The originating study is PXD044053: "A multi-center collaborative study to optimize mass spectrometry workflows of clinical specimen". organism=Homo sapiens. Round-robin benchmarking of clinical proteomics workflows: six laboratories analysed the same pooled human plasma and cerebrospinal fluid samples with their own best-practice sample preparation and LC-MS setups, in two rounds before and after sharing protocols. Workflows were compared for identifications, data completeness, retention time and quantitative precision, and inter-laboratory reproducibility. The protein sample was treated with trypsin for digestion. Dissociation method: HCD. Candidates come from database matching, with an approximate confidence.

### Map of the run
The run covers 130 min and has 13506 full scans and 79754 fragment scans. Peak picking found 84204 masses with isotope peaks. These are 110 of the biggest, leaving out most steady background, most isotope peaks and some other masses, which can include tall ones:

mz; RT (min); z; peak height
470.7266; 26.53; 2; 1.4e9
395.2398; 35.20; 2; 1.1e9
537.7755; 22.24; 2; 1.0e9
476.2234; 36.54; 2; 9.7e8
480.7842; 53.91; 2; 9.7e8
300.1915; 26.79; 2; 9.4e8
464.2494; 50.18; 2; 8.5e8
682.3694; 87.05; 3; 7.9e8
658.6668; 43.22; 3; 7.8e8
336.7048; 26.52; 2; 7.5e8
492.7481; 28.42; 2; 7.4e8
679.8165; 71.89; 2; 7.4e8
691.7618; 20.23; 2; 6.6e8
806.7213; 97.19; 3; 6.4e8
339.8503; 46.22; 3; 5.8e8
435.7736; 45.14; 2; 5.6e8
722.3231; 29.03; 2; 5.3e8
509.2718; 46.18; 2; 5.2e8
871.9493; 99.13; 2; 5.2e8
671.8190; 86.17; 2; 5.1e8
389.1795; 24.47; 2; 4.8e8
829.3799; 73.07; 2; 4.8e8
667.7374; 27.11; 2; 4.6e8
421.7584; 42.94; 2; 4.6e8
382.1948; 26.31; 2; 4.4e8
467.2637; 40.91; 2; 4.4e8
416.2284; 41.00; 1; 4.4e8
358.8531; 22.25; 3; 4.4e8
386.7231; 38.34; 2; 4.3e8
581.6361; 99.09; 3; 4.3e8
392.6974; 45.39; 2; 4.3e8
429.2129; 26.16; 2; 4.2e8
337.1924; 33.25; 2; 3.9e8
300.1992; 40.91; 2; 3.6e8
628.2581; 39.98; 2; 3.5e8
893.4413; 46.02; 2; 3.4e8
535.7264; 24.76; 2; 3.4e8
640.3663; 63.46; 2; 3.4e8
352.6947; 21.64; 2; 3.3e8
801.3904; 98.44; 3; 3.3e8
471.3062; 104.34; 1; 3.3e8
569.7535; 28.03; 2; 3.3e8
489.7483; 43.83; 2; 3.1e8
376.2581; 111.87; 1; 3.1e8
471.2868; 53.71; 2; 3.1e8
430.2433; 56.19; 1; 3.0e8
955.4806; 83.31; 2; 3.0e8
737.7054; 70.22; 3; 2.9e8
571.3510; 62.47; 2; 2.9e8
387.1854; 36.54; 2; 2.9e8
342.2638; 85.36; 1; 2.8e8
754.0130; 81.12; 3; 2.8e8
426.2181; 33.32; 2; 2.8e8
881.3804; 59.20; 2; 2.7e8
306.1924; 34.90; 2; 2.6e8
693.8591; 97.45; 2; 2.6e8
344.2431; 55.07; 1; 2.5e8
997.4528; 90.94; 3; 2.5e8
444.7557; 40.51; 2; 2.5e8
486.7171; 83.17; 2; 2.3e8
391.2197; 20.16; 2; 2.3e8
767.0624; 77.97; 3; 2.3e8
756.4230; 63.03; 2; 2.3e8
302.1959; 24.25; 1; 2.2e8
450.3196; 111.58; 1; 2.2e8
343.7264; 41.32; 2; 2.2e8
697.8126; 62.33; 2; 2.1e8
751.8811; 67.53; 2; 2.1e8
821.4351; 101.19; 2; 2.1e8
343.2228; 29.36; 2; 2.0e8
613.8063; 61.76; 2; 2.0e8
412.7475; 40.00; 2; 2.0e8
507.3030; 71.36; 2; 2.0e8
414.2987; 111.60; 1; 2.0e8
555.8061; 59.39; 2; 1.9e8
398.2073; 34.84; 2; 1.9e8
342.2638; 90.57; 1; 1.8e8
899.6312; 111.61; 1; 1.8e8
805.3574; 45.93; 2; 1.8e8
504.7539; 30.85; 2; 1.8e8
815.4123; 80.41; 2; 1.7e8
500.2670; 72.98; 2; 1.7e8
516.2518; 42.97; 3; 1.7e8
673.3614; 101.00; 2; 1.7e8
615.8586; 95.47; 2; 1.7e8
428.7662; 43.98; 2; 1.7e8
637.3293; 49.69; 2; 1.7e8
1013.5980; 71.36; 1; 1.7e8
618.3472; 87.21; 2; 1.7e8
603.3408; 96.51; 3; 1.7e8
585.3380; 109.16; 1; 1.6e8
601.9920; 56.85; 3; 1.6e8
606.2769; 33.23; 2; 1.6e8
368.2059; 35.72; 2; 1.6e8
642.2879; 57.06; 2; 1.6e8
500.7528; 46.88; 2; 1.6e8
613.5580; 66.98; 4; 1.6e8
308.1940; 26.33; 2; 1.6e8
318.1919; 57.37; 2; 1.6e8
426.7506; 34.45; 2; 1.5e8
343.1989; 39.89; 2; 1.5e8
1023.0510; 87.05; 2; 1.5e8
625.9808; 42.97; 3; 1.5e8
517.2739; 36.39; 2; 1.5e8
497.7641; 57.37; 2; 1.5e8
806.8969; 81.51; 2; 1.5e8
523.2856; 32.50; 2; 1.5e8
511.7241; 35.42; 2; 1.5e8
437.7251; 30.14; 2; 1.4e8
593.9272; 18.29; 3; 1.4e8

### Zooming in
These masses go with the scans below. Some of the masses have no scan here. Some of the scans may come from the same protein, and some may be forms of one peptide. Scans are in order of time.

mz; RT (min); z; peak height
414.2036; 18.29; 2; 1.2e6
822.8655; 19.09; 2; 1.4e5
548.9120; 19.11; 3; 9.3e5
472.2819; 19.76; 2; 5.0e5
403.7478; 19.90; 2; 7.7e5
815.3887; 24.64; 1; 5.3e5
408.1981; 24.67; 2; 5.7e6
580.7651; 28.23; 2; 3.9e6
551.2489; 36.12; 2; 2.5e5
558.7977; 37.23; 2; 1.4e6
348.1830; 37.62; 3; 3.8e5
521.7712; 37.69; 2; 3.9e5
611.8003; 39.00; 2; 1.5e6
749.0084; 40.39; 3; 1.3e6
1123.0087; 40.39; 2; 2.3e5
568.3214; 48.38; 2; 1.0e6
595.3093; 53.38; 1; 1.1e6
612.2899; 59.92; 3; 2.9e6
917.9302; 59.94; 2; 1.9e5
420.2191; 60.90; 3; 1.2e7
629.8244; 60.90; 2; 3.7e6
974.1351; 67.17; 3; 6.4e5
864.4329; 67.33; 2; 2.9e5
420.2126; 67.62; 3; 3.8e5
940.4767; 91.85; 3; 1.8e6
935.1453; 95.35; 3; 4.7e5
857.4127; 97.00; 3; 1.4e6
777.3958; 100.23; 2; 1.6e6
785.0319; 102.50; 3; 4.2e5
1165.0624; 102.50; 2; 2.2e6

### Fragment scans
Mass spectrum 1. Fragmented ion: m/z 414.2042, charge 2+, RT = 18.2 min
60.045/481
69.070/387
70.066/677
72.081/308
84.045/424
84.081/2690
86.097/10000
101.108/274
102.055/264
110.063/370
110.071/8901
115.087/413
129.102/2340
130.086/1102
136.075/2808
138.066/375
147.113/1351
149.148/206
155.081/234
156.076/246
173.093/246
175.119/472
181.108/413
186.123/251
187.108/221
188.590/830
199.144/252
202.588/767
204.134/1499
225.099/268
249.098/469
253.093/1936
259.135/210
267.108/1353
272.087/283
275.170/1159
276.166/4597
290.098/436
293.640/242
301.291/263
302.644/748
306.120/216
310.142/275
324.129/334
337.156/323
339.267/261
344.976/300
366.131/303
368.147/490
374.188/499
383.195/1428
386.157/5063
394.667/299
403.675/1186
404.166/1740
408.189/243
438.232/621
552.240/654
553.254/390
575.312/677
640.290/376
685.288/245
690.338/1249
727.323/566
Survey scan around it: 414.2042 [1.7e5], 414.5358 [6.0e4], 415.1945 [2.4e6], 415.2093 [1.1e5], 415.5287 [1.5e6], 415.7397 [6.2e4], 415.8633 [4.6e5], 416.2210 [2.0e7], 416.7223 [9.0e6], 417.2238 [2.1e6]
Labelled peaks: [(175.12, "y1+"), (276.17, "y2+"), (575.31, "y5+"), (690.34, "y6+"), (253.09, "b2+"), (324.13, "b3+"), (552.24, "b5+"), (306.12, "b3-H2O+"), (225.10, "a2+"), (86.10, "imm L/I"), (110.07, "imm H")]
Peptide candidates:
1. HDALDTR (confidence 0.98)

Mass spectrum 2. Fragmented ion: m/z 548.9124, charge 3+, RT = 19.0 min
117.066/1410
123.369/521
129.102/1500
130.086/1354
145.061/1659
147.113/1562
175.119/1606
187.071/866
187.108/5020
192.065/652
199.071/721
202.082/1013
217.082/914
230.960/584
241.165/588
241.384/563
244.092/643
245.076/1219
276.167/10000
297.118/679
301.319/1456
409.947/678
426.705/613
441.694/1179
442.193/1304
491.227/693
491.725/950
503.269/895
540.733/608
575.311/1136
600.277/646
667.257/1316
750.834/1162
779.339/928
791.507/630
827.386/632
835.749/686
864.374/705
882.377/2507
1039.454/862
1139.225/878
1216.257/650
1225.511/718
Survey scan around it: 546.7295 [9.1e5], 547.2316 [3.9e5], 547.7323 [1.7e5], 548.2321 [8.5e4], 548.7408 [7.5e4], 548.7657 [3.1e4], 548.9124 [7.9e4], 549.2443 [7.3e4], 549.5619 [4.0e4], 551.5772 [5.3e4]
Against scan 1, this peptide measures about 817.32 Da heavier. The peaks in common include scan 1's y1+, y2+ and y5+.
Labelled peaks: [(175.12, "y1+"), (276.17, "y2+"), (575.31, "y5+"), (827.39, "y7+"), (750.83, "y13++"), (779.34, "y14++"), (145.06, "b2+"), (202.08, "b3+"), (117.07, "a2+"), (244.09, "int. GGE")]
Peptide candidates:
1. SGGEDESRHDALDTR (confidence 0.99)

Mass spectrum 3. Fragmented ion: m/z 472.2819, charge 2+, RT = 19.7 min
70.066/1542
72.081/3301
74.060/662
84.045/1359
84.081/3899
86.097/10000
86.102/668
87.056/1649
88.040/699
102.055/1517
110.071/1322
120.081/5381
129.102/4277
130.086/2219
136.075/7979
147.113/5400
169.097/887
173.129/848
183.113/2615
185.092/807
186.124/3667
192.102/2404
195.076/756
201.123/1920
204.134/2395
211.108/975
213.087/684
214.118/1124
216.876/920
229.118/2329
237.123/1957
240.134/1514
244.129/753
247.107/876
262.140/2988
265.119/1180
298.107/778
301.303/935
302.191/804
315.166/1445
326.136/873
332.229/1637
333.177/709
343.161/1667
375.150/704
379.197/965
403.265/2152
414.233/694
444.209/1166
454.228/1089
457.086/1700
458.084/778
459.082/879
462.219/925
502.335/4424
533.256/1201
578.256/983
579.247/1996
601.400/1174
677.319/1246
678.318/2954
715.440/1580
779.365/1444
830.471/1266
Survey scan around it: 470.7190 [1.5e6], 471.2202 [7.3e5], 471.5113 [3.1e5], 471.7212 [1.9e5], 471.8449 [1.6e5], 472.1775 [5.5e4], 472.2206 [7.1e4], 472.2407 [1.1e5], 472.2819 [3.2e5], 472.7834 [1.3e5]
Labelled peaks: [(147.11, "y1+"), (332.23, "y2+"), (403.27, "y3+"), (502.34, "y4+"), (601.40, "y5+"), (715.44, "y6+"), (830.47, "y7+"), (229.12, "b2+"), (343.16, "b3+"), (129.10, "y1-H2O+"), (130.09, "y1-NH3+"), (211.11, "b2-H2O+"), (326.14, "b3-NH3+"), (201.12, "a2+"), (315.17, "a3+"), (72.08, "imm V"), (84.08, "imm K-NH3"), (86.10, "imm L/I"), (87.06, "imm N"), (88.04, "imm D")]
Peptide candidates:
1. LDNVVAK[Carbamidomethyl]K (confidence 0.75)

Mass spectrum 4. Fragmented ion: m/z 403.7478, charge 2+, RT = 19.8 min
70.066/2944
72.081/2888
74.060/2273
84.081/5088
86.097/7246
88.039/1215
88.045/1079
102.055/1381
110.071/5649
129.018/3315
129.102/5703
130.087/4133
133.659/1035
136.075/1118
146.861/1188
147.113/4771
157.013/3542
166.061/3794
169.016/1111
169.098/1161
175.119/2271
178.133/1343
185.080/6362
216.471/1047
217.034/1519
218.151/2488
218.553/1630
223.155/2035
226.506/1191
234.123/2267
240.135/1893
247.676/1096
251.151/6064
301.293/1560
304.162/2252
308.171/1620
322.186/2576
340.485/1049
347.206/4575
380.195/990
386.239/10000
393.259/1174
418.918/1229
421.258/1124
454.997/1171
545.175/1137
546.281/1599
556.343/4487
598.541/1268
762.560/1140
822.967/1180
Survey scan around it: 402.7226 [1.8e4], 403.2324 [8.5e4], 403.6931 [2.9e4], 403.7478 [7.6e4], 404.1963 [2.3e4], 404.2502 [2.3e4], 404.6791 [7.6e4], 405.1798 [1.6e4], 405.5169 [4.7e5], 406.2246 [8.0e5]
Labelled peaks: [(147.11, "y1+"), (218.15, "y2+"), (386.24, "y4+"), (556.34, "y6+"), (347.21, "y7++"), (251.15, "b2+"), (322.19, "b3+"), (421.26, "b4+"), (129.10, "y1-H2O+"), (130.09, "y1-NH3+"), (223.16, "a2+"), (393.26, "a4+"), (169.10, "int. PA"), (240.14, "int. PAA"), (308.17, "int. HAV"), (70.07, "imm P"), (72.08, "imm V"), (84.08, "imm K-NH3"), (86.10, "imm L/I"), (110.07, "imm H")]
Peptide candidates:
1. LHAVPAAK (confidence 0.99)

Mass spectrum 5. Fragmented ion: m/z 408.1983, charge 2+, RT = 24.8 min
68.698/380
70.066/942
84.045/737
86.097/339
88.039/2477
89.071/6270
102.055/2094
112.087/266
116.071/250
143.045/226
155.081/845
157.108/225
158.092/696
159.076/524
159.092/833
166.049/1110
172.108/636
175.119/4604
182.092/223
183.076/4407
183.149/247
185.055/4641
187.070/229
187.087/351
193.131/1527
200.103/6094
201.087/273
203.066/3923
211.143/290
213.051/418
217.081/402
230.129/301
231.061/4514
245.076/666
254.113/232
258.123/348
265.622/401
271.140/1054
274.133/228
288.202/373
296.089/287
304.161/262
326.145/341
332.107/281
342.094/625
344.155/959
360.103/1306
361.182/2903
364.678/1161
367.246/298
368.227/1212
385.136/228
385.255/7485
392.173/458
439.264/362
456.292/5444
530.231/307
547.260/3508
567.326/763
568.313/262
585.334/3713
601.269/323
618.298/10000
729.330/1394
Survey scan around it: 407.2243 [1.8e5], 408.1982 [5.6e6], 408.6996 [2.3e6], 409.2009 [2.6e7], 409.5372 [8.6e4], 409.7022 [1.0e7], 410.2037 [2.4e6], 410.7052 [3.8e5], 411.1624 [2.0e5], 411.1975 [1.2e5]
Labelled peaks: [(175.12, "y1+"), (288.20, "y2+"), (385.26, "y3+"), (456.29, "y4+"), (585.33, "y5+"), (231.06, "b2+"), (360.10, "b3+"), (157.11, "y1-H2O+"), (158.09, "y1-NH3+"), (367.25, "y3-H2O+"), (368.23, "y3-NH3+"), (439.26, "y4-NH3+"), (567.33, "y5-H2O+"), (568.31, "y5-NH3+"), (213.05, "b2-H2O+"), (342.09, "b3-H2O+"), (88.04, "a1+"), (203.07, "a2+"), (332.11, "a3+"), (183.08, "int. EA-H2O"), (183.15, "int. PL-CO"), (201.09, "int. EA"), (211.14, "int. PL"), (217.08, "int. DE-CO"), (245.08, "int. DE"), (70.07, "imm P"), (84.05, "imm E-H2O"), (86.10, "imm L/I"), (102.06, "imm E"), (112.09, "imm R-NH3")]
Peptide candidates:
1. DDEAPLR (confidence 0.99)

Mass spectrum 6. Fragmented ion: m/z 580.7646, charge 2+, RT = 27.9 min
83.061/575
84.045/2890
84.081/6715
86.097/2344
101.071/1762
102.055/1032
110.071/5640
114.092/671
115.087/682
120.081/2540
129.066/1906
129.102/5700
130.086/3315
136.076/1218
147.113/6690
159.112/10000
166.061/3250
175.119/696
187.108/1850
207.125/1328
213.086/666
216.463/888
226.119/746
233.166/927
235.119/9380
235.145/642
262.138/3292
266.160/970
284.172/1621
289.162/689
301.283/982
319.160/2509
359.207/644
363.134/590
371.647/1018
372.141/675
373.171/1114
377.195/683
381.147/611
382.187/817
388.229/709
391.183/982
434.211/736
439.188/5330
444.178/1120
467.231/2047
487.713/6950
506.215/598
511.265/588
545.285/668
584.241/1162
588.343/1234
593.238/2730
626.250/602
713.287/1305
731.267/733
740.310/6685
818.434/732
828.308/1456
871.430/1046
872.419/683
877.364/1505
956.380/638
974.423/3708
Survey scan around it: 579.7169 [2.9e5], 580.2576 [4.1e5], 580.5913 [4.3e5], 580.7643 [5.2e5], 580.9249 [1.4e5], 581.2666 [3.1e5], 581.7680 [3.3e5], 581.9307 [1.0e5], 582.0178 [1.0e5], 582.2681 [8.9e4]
Labelled peaks: [(147.11, "y1+"), (262.14, "y2+"), (391.18, "y3+"), (506.22, "y4+"), (593.24, "y5+"), (740.31, "y6+"), (877.36, "y7+"), (439.19, "y7++"), (974.42, "y8+"), (487.71, "y8++"), (187.11, "b2+"), (129.10, "y1-H2O+"), (130.09, "y1-NH3+"), (373.17, "y3-H2O+"), (319.16, "b6-H2O++"), (159.11, "a2+"), (207.13, "int. PH-CO"), (235.12, "int. PH"), (382.19, "int. PHF"), (713.29, "int. PHFSDE"), (84.05, "imm E-H2O"), (84.08, "imm K-NH3"), (102.06, "imm E"), (110.07, "imm H"), (120.08, "imm F")]
Peptide candidates:
1. SVPHFSDEDK (confidence 0.99)

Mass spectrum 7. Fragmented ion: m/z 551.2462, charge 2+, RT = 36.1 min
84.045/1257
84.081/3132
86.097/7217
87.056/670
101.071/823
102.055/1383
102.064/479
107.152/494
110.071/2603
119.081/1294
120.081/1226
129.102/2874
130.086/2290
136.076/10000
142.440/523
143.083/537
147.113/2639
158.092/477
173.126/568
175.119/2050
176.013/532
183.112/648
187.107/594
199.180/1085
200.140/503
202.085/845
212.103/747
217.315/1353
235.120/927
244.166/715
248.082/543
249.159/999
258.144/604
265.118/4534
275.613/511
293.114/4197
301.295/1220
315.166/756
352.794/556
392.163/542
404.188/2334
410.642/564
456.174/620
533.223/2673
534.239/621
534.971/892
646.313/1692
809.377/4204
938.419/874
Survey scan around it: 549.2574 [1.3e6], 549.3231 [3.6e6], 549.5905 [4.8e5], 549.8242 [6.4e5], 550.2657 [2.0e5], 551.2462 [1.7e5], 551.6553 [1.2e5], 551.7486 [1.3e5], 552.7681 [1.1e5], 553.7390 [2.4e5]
Labelled peaks: [(175.12, "y1+"), (404.19, "y4+"), (533.22, "y5+"), (646.31, "y6+"), (809.38, "y7+"), (938.42, "y8+"), (293.11, "b2+"), (456.17, "b3+"), (158.09, "y1-NH3+"), (265.12, "a2+"), (84.05, "imm E-H2O"), (86.10, "imm L/I"), (102.06, "imm E"), (136.08, "imm Y")]
Peptide candidates:
1. YEYLEGGDR (confidence 0.99)

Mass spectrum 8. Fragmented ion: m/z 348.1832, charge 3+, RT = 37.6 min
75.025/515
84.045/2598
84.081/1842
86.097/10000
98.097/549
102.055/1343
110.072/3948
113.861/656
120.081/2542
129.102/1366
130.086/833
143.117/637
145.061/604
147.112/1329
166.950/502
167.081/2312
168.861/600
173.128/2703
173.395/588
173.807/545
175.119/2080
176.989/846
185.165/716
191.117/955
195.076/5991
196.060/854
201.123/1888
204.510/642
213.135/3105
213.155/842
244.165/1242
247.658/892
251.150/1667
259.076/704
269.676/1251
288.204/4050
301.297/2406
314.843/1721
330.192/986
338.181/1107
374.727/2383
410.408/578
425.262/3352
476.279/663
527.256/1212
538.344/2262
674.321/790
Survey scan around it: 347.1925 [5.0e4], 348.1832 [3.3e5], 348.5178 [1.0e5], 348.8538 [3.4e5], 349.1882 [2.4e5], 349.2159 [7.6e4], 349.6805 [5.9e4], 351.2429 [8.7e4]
Labelled peaks: [(175.12, "y1+"), (288.20, "y2+"), (425.26, "y3+"), (213.14, "y3++"), (538.34, "y4+"), (269.68, "y4++"), (374.73, "y6-H2O++"), (259.08, "b2-H2O+"), (102.06, "a1+"), (251.15, "int. LH"), (84.05, "imm E-H2O"), (86.10, "imm L/I"), (110.07, "imm H")]
Peptide candidates:
1. EM[Oxidation]EVLHLR (confidence 0.95)

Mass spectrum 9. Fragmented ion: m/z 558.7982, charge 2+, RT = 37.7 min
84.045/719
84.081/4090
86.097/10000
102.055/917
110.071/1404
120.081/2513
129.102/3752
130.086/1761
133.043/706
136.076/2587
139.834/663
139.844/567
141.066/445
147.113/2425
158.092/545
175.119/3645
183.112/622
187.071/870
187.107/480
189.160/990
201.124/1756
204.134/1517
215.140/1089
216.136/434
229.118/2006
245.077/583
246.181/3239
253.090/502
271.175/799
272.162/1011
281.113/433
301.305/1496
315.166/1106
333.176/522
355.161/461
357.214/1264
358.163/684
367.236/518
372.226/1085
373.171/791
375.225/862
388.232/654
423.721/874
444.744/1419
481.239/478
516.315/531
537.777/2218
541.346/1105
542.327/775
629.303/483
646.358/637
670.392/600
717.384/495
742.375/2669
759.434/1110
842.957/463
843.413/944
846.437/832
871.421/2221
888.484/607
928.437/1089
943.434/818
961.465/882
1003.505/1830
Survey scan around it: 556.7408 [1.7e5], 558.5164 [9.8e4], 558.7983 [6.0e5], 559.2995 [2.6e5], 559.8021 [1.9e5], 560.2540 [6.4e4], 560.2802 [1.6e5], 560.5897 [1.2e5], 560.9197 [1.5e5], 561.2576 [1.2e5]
Labelled peaks: [(147.11, "y1+"), (246.18, "y2+"), (375.23, "y3+"), (888.48, "y7+"), (444.74, "y7++"), (229.12, "b2+"), (742.38, "b6+"), (871.42, "b7+"), (129.10, "y1-H2O+"), (130.09, "y1-NH3+"), (357.21, "y3-H2O+"), (201.12, "a2+"), (358.16, "int. IDE"), (84.05, "imm E-H2O"), (84.08, "imm K-NH3"), (86.10, "imm L/I"), (102.06, "imm E")]
Peptide candidates:
1. DIRIDEEVK (confidence 0.60)

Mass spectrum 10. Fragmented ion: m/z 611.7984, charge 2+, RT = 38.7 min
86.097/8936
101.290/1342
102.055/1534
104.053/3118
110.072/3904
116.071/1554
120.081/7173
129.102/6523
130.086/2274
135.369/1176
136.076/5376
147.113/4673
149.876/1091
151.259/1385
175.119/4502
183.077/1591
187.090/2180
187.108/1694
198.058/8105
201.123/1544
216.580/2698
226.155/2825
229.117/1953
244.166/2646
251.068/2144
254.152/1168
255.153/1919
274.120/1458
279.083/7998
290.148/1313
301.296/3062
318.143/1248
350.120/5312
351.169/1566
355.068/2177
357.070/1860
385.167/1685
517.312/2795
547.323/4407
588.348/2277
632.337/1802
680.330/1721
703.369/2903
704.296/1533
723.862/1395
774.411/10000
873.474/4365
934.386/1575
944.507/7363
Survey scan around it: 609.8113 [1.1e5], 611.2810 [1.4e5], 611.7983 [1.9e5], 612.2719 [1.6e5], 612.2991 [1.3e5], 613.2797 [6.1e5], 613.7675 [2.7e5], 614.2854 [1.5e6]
Labelled peaks: [(175.12, "y1+"), (517.31, "y4+"), (632.34, "y5+"), (703.37, "y6+"), (774.41, "y7+"), (873.47, "y8+"), (944.51, "y9+"), (279.08, "b2+"), (350.12, "b3+"), (86.10, "imm L/I"), (104.05, "imm M")]
Peptide candidates:
1. M[Oxidation]MAVAADTLQR (confidence 0.50)
2. MM[Oxidation]AVAADTLQR (confidence 0.50)
The fragments leave the site open.

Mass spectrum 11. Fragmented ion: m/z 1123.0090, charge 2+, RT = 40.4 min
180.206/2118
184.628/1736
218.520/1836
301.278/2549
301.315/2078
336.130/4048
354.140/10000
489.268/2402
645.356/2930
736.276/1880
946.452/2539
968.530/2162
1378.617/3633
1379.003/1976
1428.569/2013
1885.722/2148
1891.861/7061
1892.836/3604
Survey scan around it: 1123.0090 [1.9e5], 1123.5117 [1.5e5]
Labelled peaks: [(489.27, "y4+"), (645.36, "y6+"), (1378.62, "y13+"), (1891.86, "y18+"), (946.45, "y18++"), (354.14, "b3+"), (1428.57, "b13+"), (336.13, "b3-H2O+"), (736.28, "b7-H2O+")]
Peptide candidates:
1. SEHPESSLSSEEETAGVENVK (confidence 0.90)

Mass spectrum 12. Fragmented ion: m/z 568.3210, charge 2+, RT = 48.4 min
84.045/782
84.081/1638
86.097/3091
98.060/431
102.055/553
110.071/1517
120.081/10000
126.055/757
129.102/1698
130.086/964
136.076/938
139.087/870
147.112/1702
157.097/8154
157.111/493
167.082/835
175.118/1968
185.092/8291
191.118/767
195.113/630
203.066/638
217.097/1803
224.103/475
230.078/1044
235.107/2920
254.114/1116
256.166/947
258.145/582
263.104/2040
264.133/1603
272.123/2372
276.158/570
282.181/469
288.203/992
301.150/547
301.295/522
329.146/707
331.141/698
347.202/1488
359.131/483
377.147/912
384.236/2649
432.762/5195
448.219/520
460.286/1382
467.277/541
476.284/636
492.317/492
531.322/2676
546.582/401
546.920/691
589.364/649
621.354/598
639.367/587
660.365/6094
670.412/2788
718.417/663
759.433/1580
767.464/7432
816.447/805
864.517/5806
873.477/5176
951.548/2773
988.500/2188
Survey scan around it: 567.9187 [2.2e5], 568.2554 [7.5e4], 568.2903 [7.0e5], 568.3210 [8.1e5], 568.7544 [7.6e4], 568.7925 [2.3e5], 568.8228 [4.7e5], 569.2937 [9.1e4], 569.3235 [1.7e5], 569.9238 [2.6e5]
Labelled peaks: [(147.11, "y1+"), (276.16, "y2+"), (670.41, "y6+"), (767.46, "y7+"), (384.24, "y7++"), (864.52, "y8+"), (432.76, "y8++"), (951.55, "y9+"), (185.09, "b2+"), (272.12, "b3+"), (129.10, "y1-H2O+"), (130.09, "y1-NH3+"), (258.15, "y2-H2O+"), (467.28, "y9-H2O++"), (167.08, "b2-H2O+"), (254.11, "b3-H2O+"), (448.22, "b5-H2O+"), (157.10, "a2+"), (195.11, "int. PP"), (282.18, "int. PAL"), (476.28, "int. PPPAL"), (492.32, "int. PPALL"), (84.05, "imm E-H2O"), (84.08, "imm K-NH3"), (86.10, "imm L/I"), (102.06, "imm E")]
Peptide candidates:
1. SPSPPPALLEK (confidence 0.99)

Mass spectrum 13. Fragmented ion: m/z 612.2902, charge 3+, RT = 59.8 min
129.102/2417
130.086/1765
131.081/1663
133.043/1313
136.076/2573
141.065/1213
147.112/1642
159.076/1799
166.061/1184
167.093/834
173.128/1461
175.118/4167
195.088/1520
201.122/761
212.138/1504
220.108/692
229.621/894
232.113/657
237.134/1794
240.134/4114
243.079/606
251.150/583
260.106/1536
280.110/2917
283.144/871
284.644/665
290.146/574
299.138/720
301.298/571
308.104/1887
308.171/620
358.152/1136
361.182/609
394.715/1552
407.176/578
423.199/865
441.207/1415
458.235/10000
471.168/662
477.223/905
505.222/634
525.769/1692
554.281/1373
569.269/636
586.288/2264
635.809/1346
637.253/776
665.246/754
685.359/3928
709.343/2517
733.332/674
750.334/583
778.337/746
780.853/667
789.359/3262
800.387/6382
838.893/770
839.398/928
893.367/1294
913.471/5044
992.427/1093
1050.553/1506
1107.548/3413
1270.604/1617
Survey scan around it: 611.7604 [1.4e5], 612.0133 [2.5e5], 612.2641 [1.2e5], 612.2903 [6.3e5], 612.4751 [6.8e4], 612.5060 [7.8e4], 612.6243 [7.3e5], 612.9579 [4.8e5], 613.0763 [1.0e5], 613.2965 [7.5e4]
Labelled peaks: [(175.12, "y1+"), (290.15, "y2+"), (361.18, "y3+"), (458.24, "y4+"), (229.62, "y4++"), (586.29, "y5+"), (685.36, "y6+"), (800.39, "y7+"), (913.47, "y8+"), (525.77, "y9++"), (1107.55, "y10+"), (554.28, "y10++"), (1270.60, "y11+"), (635.81, "y11++"), (709.34, "y12++"), (789.36, "y13++"), (838.89, "y14++"), (159.08, "b2+"), (441.21, "y4-NH3+"), (569.27, "y5-NH3+"), (284.64, "y5-H2O++"), (780.85, "y13-NH3++"), (141.07, "b2-H2O+"), (240.13, "b3-H2O+"), (131.08, "a2+"), (167.09, "int. GH-CO"), (173.13, "int. TV-CO"), (195.09, "int. GH"), (201.12, "int. TV"), (232.11, "int. VC[Carbamidomethyl]-CO"), (251.15, "int. HL"), (260.11, "int. VC[Carbamidomethyl]"), (280.11, "int. C[Carbamidomethyl]F-CO"), (308.10, "int. C[Carbamidomethyl]F"), (308.17, "int. GHL"), (358.15, "int. YGH"), (407.18, "int. VC[Carbamidomethyl]F"), (423.20, "int. GHLD"), (471.17, "int. C[Carbamidomethyl]FY"), (133.04, "imm C(cam)"), (136.08, "imm Y"), (839.40, "y14++ M+1")]
Peptide candidates:
1. GTVC[Carbamidomethyl]FYGHLDVQPADR (confidence 0.99)

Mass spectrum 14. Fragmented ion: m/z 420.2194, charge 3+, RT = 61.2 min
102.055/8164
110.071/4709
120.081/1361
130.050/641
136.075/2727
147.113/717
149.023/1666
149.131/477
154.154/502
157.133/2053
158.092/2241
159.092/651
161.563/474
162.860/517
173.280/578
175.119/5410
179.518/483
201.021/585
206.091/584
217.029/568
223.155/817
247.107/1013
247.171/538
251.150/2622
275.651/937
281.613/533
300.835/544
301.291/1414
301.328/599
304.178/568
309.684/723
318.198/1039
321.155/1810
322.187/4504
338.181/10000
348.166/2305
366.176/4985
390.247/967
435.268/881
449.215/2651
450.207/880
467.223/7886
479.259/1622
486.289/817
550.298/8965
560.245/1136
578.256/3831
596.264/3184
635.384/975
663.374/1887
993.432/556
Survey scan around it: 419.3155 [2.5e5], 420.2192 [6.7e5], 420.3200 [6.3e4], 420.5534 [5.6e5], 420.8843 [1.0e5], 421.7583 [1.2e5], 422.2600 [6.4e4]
Labelled peaks: [(175.12, "y1+"), (338.18, "y2+"), (467.22, "y3+"), (596.26, "y4+"), (322.19, "b3+"), (435.27, "b4+"), (550.30, "b5+"), (275.65, "b5++"), (663.37, "b6+"), (158.09, "y1-NH3+"), (321.16, "y2-NH3+"), (449.22, "y3-H2O+"), (578.26, "y4-H2O+"), (304.18, "b3-H2O+"), (157.13, "a2+"), (635.38, "a6+"), (223.16, "int. IH-CO"), (251.15, "int. IH"), (366.18, "int. HLD"), (479.26, "int. IHLD"), (102.06, "imm E"), (110.07, "imm H"), (136.08, "imm Y")]
Peptide candidates:
1. AIHLDLEEYR (confidence 0.99)

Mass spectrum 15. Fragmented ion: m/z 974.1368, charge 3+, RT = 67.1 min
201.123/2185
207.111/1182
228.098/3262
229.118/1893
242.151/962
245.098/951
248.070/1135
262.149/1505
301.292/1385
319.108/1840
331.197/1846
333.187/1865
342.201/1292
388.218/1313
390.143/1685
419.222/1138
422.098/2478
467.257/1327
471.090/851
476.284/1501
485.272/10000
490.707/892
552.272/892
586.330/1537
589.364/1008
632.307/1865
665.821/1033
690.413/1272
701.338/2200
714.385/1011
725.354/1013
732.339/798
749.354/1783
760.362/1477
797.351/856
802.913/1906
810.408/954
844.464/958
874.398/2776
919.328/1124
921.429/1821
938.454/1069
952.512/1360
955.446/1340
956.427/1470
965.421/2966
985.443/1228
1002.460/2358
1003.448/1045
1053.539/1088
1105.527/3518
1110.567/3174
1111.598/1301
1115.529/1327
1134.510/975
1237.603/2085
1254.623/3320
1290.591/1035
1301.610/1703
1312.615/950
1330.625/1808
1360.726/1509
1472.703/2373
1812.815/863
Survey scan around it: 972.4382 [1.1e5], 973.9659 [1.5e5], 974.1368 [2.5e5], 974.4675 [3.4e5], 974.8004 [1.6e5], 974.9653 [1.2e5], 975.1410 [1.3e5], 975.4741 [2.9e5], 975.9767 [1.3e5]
Labelled peaks: [(331.20, "y3+"), (388.22, "y4+"), (485.27, "y5+"), (632.31, "y6+"), (760.36, "y7+"), (874.40, "y8+"), (1002.46, "y9+"), (1301.61, "y12+"), (229.12, "b2+"), (342.20, "b3+"), (1105.53, "b10+"), (1330.63, "b13+"), (665.82, "b13++"), (701.34, "b14++"), (1472.70, "b15+"), (467.26, "y5-H2O+"), (810.41, "y8-CH4SO+"), (985.44, "y9-NH3+"), (1312.62, "b13-H2O+"), (201.12, "a2+"), (242.15, "int. LQ"), (390.14, "int. NQM[Oxidation]")]
Peptide candidates:
1. DLLGQQPHSEPGAAAFGELQNQM[Oxidation]PGPSK (confidence 0.99)

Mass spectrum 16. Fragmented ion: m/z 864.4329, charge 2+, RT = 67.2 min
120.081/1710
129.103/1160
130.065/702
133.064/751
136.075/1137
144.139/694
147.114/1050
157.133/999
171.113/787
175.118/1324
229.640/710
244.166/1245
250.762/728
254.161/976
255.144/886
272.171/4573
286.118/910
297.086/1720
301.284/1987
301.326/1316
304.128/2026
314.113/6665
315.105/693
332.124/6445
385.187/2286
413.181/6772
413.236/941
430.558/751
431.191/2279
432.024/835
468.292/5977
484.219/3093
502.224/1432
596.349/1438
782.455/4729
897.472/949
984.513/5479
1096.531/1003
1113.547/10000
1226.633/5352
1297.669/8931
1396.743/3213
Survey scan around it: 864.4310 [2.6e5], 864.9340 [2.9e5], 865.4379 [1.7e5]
Labelled peaks: [(175.12, "y1+"), (272.17, "y2+"), (468.29, "y4+"), (596.35, "y5+"), (782.46, "y7+"), (897.47, "y8+"), (984.51, "y9+"), (1113.55, "y10+"), (1226.63, "y11+"), (1297.67, "y12+"), (1396.74, "y13+"), (332.12, "b2+"), (431.19, "b3+"), (502.22, "b4+"), (254.16, "y2-H2O+"), (255.14, "y2-NH3+"), (1096.53, "y10-NH3+"), (314.11, "b2-H2O+"), (413.18, "b3-H2O+"), (484.22, "b4-H2O+"), (304.13, "a2+"), (171.11, "int. VA"), (413.24, "int. VAIE")]
Peptide candidates:
1. EW[Oxidation]VAIESDSVQPVPR (confidence 0.75)

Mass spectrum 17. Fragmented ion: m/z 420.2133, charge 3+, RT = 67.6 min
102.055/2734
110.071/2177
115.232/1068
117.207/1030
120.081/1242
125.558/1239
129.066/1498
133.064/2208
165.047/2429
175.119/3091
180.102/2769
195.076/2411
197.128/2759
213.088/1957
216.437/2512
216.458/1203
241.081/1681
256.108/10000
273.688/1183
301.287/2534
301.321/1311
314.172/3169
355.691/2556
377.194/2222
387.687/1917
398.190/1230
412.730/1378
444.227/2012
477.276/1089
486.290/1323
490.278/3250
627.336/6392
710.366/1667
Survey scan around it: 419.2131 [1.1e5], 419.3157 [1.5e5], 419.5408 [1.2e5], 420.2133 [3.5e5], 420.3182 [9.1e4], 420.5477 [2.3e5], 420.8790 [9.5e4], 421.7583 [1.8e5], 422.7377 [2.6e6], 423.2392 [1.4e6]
Labelled peaks: [(175.12, "y1+"), (377.19, "y2+"), (490.28, "y3+"), (627.34, "y4+"), (314.17, "y4++"), (387.69, "y5++"), (444.23, "y6++"), (355.69, "y5-CH4SO++"), (241.08, "b2-H2O+"), (102.06, "a1+"), (110.07, "imm H")]
Peptide candidates:
1. EEILM[Oxidation]HLW[Oxidation]R (confidence 0.90)

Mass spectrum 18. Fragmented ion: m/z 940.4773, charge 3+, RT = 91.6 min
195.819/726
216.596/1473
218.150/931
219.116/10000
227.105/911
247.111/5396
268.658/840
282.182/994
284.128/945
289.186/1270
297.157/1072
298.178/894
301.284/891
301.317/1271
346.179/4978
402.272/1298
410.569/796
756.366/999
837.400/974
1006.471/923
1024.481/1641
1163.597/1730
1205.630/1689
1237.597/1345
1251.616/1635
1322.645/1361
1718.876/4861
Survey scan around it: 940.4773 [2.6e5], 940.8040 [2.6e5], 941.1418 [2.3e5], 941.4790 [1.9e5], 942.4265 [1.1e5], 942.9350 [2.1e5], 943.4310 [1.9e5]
Labelled peaks: [(218.15, "y2+"), (289.19, "y3+"), (402.27, "y4+"), (1024.48, "y9+"), (1251.62, "y11+"), (1322.65, "y12+"), (1718.88, "y15+"), (247.11, "b2+"), (346.18, "b3+"), (1006.47, "y9-H2O+"), (282.18, "b3-CH4SO+"), (219.12, "a2+")]
Peptide candidates:
1. M[Oxidation]VVSM[Oxidation]TLGLHPWIANIDDTQYLAAK (confidence 0.90)

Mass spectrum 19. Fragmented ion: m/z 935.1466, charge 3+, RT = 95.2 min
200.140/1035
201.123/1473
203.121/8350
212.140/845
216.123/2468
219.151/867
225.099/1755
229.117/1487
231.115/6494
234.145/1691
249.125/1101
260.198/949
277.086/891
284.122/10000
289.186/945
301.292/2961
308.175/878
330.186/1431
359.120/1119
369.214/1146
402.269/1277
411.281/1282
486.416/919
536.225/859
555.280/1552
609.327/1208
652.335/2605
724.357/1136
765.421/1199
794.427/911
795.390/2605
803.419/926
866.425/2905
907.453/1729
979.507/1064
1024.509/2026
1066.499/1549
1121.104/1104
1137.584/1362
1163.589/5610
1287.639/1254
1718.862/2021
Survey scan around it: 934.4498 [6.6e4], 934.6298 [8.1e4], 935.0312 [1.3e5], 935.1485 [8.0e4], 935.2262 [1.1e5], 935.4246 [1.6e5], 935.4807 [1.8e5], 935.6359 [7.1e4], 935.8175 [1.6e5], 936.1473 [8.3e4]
Compared with scan 18, this peptide measures about 15.99 Da lighter. Recurring here: scan 18's y3+, y4+ and y15+. Shifted by that mass: scan 18's b2+ to 231.12, b3+ to 330.19.
Labelled peaks: [(289.19, "y3+"), (402.27, "y4+"), (794.43, "y7+"), (1024.51, "y9+"), (1137.58, "y10+"), (1718.86, "y15+"), (231.12, "b2+"), (330.19, "b3+"), (200.14, "y2-H2O+"), (201.12, "y2-NH3+"), (203.12, "a2+")]
Peptide candidates:
1. MVVSM[Oxidation]TLGLHPWIANIDDTQYLAAK (confidence 0.90)

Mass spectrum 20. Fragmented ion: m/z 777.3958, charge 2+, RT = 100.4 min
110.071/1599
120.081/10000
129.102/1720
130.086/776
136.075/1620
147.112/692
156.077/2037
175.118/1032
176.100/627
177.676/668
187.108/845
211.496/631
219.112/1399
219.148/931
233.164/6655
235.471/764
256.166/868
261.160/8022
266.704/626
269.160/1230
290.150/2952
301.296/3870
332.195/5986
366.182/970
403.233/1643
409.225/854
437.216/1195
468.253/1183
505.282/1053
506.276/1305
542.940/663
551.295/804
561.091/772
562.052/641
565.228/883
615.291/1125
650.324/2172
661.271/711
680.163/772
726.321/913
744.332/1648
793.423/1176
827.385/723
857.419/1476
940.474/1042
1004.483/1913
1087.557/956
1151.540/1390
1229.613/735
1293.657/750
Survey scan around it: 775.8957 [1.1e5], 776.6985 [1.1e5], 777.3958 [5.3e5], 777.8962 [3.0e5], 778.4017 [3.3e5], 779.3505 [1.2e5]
Labelled peaks: [(156.08, "y1+"), (269.16, "y2+"), (468.25, "y4+"), (615.29, "y5+"), (744.33, "y6+"), (857.42, "y7+"), (1004.48, "y8+"), (1151.54, "y9+"), (261.16, "b2+"), (332.20, "b3+"), (403.23, "b4+"), (551.30, "y5-CH4SO+"), (726.32, "y6-H2O+"), (793.42, "y7-CH4SO+"), (1087.56, "y9-CH4SO+"), (233.16, "a2+"), (219.11, "int. FA"), (290.15, "int. FAA"), (366.18, "int. AFF"), (437.22, "int. FAAF"), (110.07, "imm H"), (120.08, "imm F")]
Peptide candidates:
1. LFAAFFLEM[Oxidation]AQLH (confidence 0.99)

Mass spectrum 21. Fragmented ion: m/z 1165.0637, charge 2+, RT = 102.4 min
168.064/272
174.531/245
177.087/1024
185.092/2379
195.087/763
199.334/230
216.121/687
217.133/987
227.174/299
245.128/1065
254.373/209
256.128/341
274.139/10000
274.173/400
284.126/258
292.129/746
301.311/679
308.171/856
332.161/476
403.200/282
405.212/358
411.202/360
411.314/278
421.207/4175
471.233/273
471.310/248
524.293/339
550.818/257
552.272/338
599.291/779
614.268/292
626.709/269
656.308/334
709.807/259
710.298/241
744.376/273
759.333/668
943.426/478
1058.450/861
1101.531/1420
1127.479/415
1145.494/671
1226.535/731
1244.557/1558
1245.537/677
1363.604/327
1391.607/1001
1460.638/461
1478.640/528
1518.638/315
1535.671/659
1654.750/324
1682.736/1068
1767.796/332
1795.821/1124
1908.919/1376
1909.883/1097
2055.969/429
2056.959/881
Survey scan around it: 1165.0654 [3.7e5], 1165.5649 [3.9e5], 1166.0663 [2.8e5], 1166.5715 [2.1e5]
Labelled peaks: [(177.09, "y2+"), (274.14, "y3+"), (421.21, "y4+"), (195.09, "b2+"), (308.17, "b3+"), (471.23, "b4+"), (599.29, "b5+"), (656.31, "b6+"), (943.43, "b9+"), (1058.45, "b10+"), (1145.49, "b11+"), (1244.56, "b12+"), (1391.61, "b13+"), (1478.64, "b14+"), (1535.67, "b15+"), (1682.74, "b16+"), (1795.82, "b17+"), (1908.92, "b18+"), (2055.97, "b19+"), (256.13, "y3-H2O+"), (403.20, "y4-H2O+"), (1127.48, "b11-H2O+"), (1226.54, "b12-H2O+"), (614.27, "b12-NH3++"), (1460.64, "b14-H2O+"), (1518.64, "b15-NH3+"), (759.33, "b15-H2O++"), (1654.75, "a16+"), (185.09, "int. PS"), (217.13, "int. FP-CO"), (227.17, "int. LI"), (245.13, "int. FP"), (292.13, "int. YQ"), (332.16, "int. FPS"), (405.21, "int. IYQ"), (2056.96, "b19+ M+1")]
Peptide candidates:
1. GHIYQGSEADSVFSGFLIFPSA (confidence 0.99)

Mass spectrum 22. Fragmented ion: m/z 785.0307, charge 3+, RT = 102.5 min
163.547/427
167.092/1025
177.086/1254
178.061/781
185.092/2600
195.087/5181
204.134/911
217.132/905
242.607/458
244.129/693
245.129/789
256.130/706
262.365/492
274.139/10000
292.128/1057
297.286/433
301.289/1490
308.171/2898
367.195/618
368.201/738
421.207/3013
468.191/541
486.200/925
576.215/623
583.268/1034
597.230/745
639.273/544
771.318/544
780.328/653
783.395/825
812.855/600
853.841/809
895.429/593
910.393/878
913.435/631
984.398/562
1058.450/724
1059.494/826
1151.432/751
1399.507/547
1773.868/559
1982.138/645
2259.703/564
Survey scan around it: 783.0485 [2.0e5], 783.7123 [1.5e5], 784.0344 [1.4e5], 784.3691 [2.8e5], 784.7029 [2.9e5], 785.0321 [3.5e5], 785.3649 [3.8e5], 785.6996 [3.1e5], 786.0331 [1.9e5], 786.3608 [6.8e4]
Labelled peaks: [(177.09, "y2+"), (274.14, "y3+"), (421.21, "y4+"), (195.09, "b2+"), (308.17, "b3+"), (910.39, "b17++"), (256.13, "y3-H2O+"), (1151.43, "b11-H2O+"), (576.22, "b11-H2O++"), (771.32, "b15-H2O++"), (167.09, "a2+"), (185.09, "int. PS"), (217.13, "int. FP-CO"), (245.13, "int. FP"), (292.13, "int. YQ")]
Peptide candidates:
1. GHIYQGSEADSVFSGFLIFPSA plus an aluminium ion in place of three protons (+23.958 Da), site not determined (confidence 0.40)

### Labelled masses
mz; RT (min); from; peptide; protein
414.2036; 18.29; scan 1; HDALDTR; ADAM22
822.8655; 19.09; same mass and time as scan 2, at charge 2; SGGEDESRHDALDTR; ADAM22
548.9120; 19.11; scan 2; SGGEDESRHDALDTR; ADAM22
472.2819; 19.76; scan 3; LDNVVAK[Carbamidomethyl]K (uncertain); SCG5, if the peptide is right
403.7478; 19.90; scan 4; LHAVPAAK; FGFR1
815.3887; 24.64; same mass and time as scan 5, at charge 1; DDEAPLR; IGFBP6
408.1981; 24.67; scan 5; DDEAPLR; IGFBP6
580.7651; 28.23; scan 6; SVPHFSDEDK; SCG5
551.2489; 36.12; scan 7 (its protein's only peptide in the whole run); YEYLEGGDR; HGFAC (rests on one peptide)
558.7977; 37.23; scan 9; DIRIDEEVK (uncertain); -
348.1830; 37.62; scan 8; EM[Oxidation]EVLHLR; FGFR1
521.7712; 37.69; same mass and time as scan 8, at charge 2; EM[Oxidation]EVLHLR; FGFR1
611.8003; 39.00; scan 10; M[Oxidation]MAVAADTLQR (site uncertain); CNDP1
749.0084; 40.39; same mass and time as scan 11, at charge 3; SEHPESSLSSEEETAGVENVK; PTPRN2
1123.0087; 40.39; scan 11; SEHPESSLSSEEETAGVENVK; PTPRN2
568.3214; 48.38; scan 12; SPSPPPALLEK; CNDP1
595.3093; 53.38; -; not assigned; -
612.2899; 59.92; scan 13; GTVC[Carbamidomethyl]FYGHLDVQPADR; CNDP1
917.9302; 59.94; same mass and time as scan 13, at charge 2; GTVC[Carbamidomethyl]FYGHLDVQPADR; CNDP1
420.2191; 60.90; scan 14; AIHLDLEEYR; CNDP1
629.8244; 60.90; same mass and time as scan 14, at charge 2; AIHLDLEEYR; CNDP1
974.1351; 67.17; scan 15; DLLGQQPHSEPGAAAFGELQNQM[Oxidation]PGPSK; PTPRN2
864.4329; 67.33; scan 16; EW[Oxidation]VAIESDSVQPVPR (uncertain); CNDP1, if the peptide is right
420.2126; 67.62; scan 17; EEILM[Oxidation]HLW[Oxidation]R; CNDP1
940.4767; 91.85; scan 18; M[Oxidation]VVSM[Oxidation]TLGLHPWIANIDDTQYLAAK; CNDP1
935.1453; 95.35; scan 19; MVVSM[Oxidation]TLGLHPWIANIDDTQYLAAK; CNDP1
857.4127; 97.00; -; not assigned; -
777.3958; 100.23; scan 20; LFAAFFLEM[Oxidation]AQLH; CNDP1
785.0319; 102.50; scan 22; GHIYQGSEADSVFSGFLIFPSA, carrying an aluminium ion in place of three protons (+23.958 Da) at an undetermined site (only a guess); C1QA, if the peptide is right
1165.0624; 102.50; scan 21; GHIYQGSEADSVFSGFLIFPSA; C1QA

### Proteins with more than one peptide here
- Scans 1 and 2: 2 peptides of Disintegrin and metalloproteinase domain-containing protein 22 (ADAM22, Q9P0K1). These scans cover residues 59-73 of its 906 residues.
- Scans 4 and 8: 2 peptides of Fibroblast growth factor receptor 1 (FGFR1, P11362). These scans cover residues 165-172 and 322-329 of its 822 residues.
- Scans 10, 12, 13, 14, 17, 18, 19 and 20: 7 peptides of Beta-Ala-His dipeptidase (CNDP1, Q96KN2). These scans cover residues 27-37, 77-87, 125-140, 312-321, 335-343, 407-431 and 495-507 of its 507 residues. Scan 16 may belong here too.
- Scans 11 and 15: 2 peptides of Receptor-type tyrosine-protein phosphatase N2 (PTPRN2, Q92932). These scans cover residues 428-448 and 455-482 of its 1015 residues.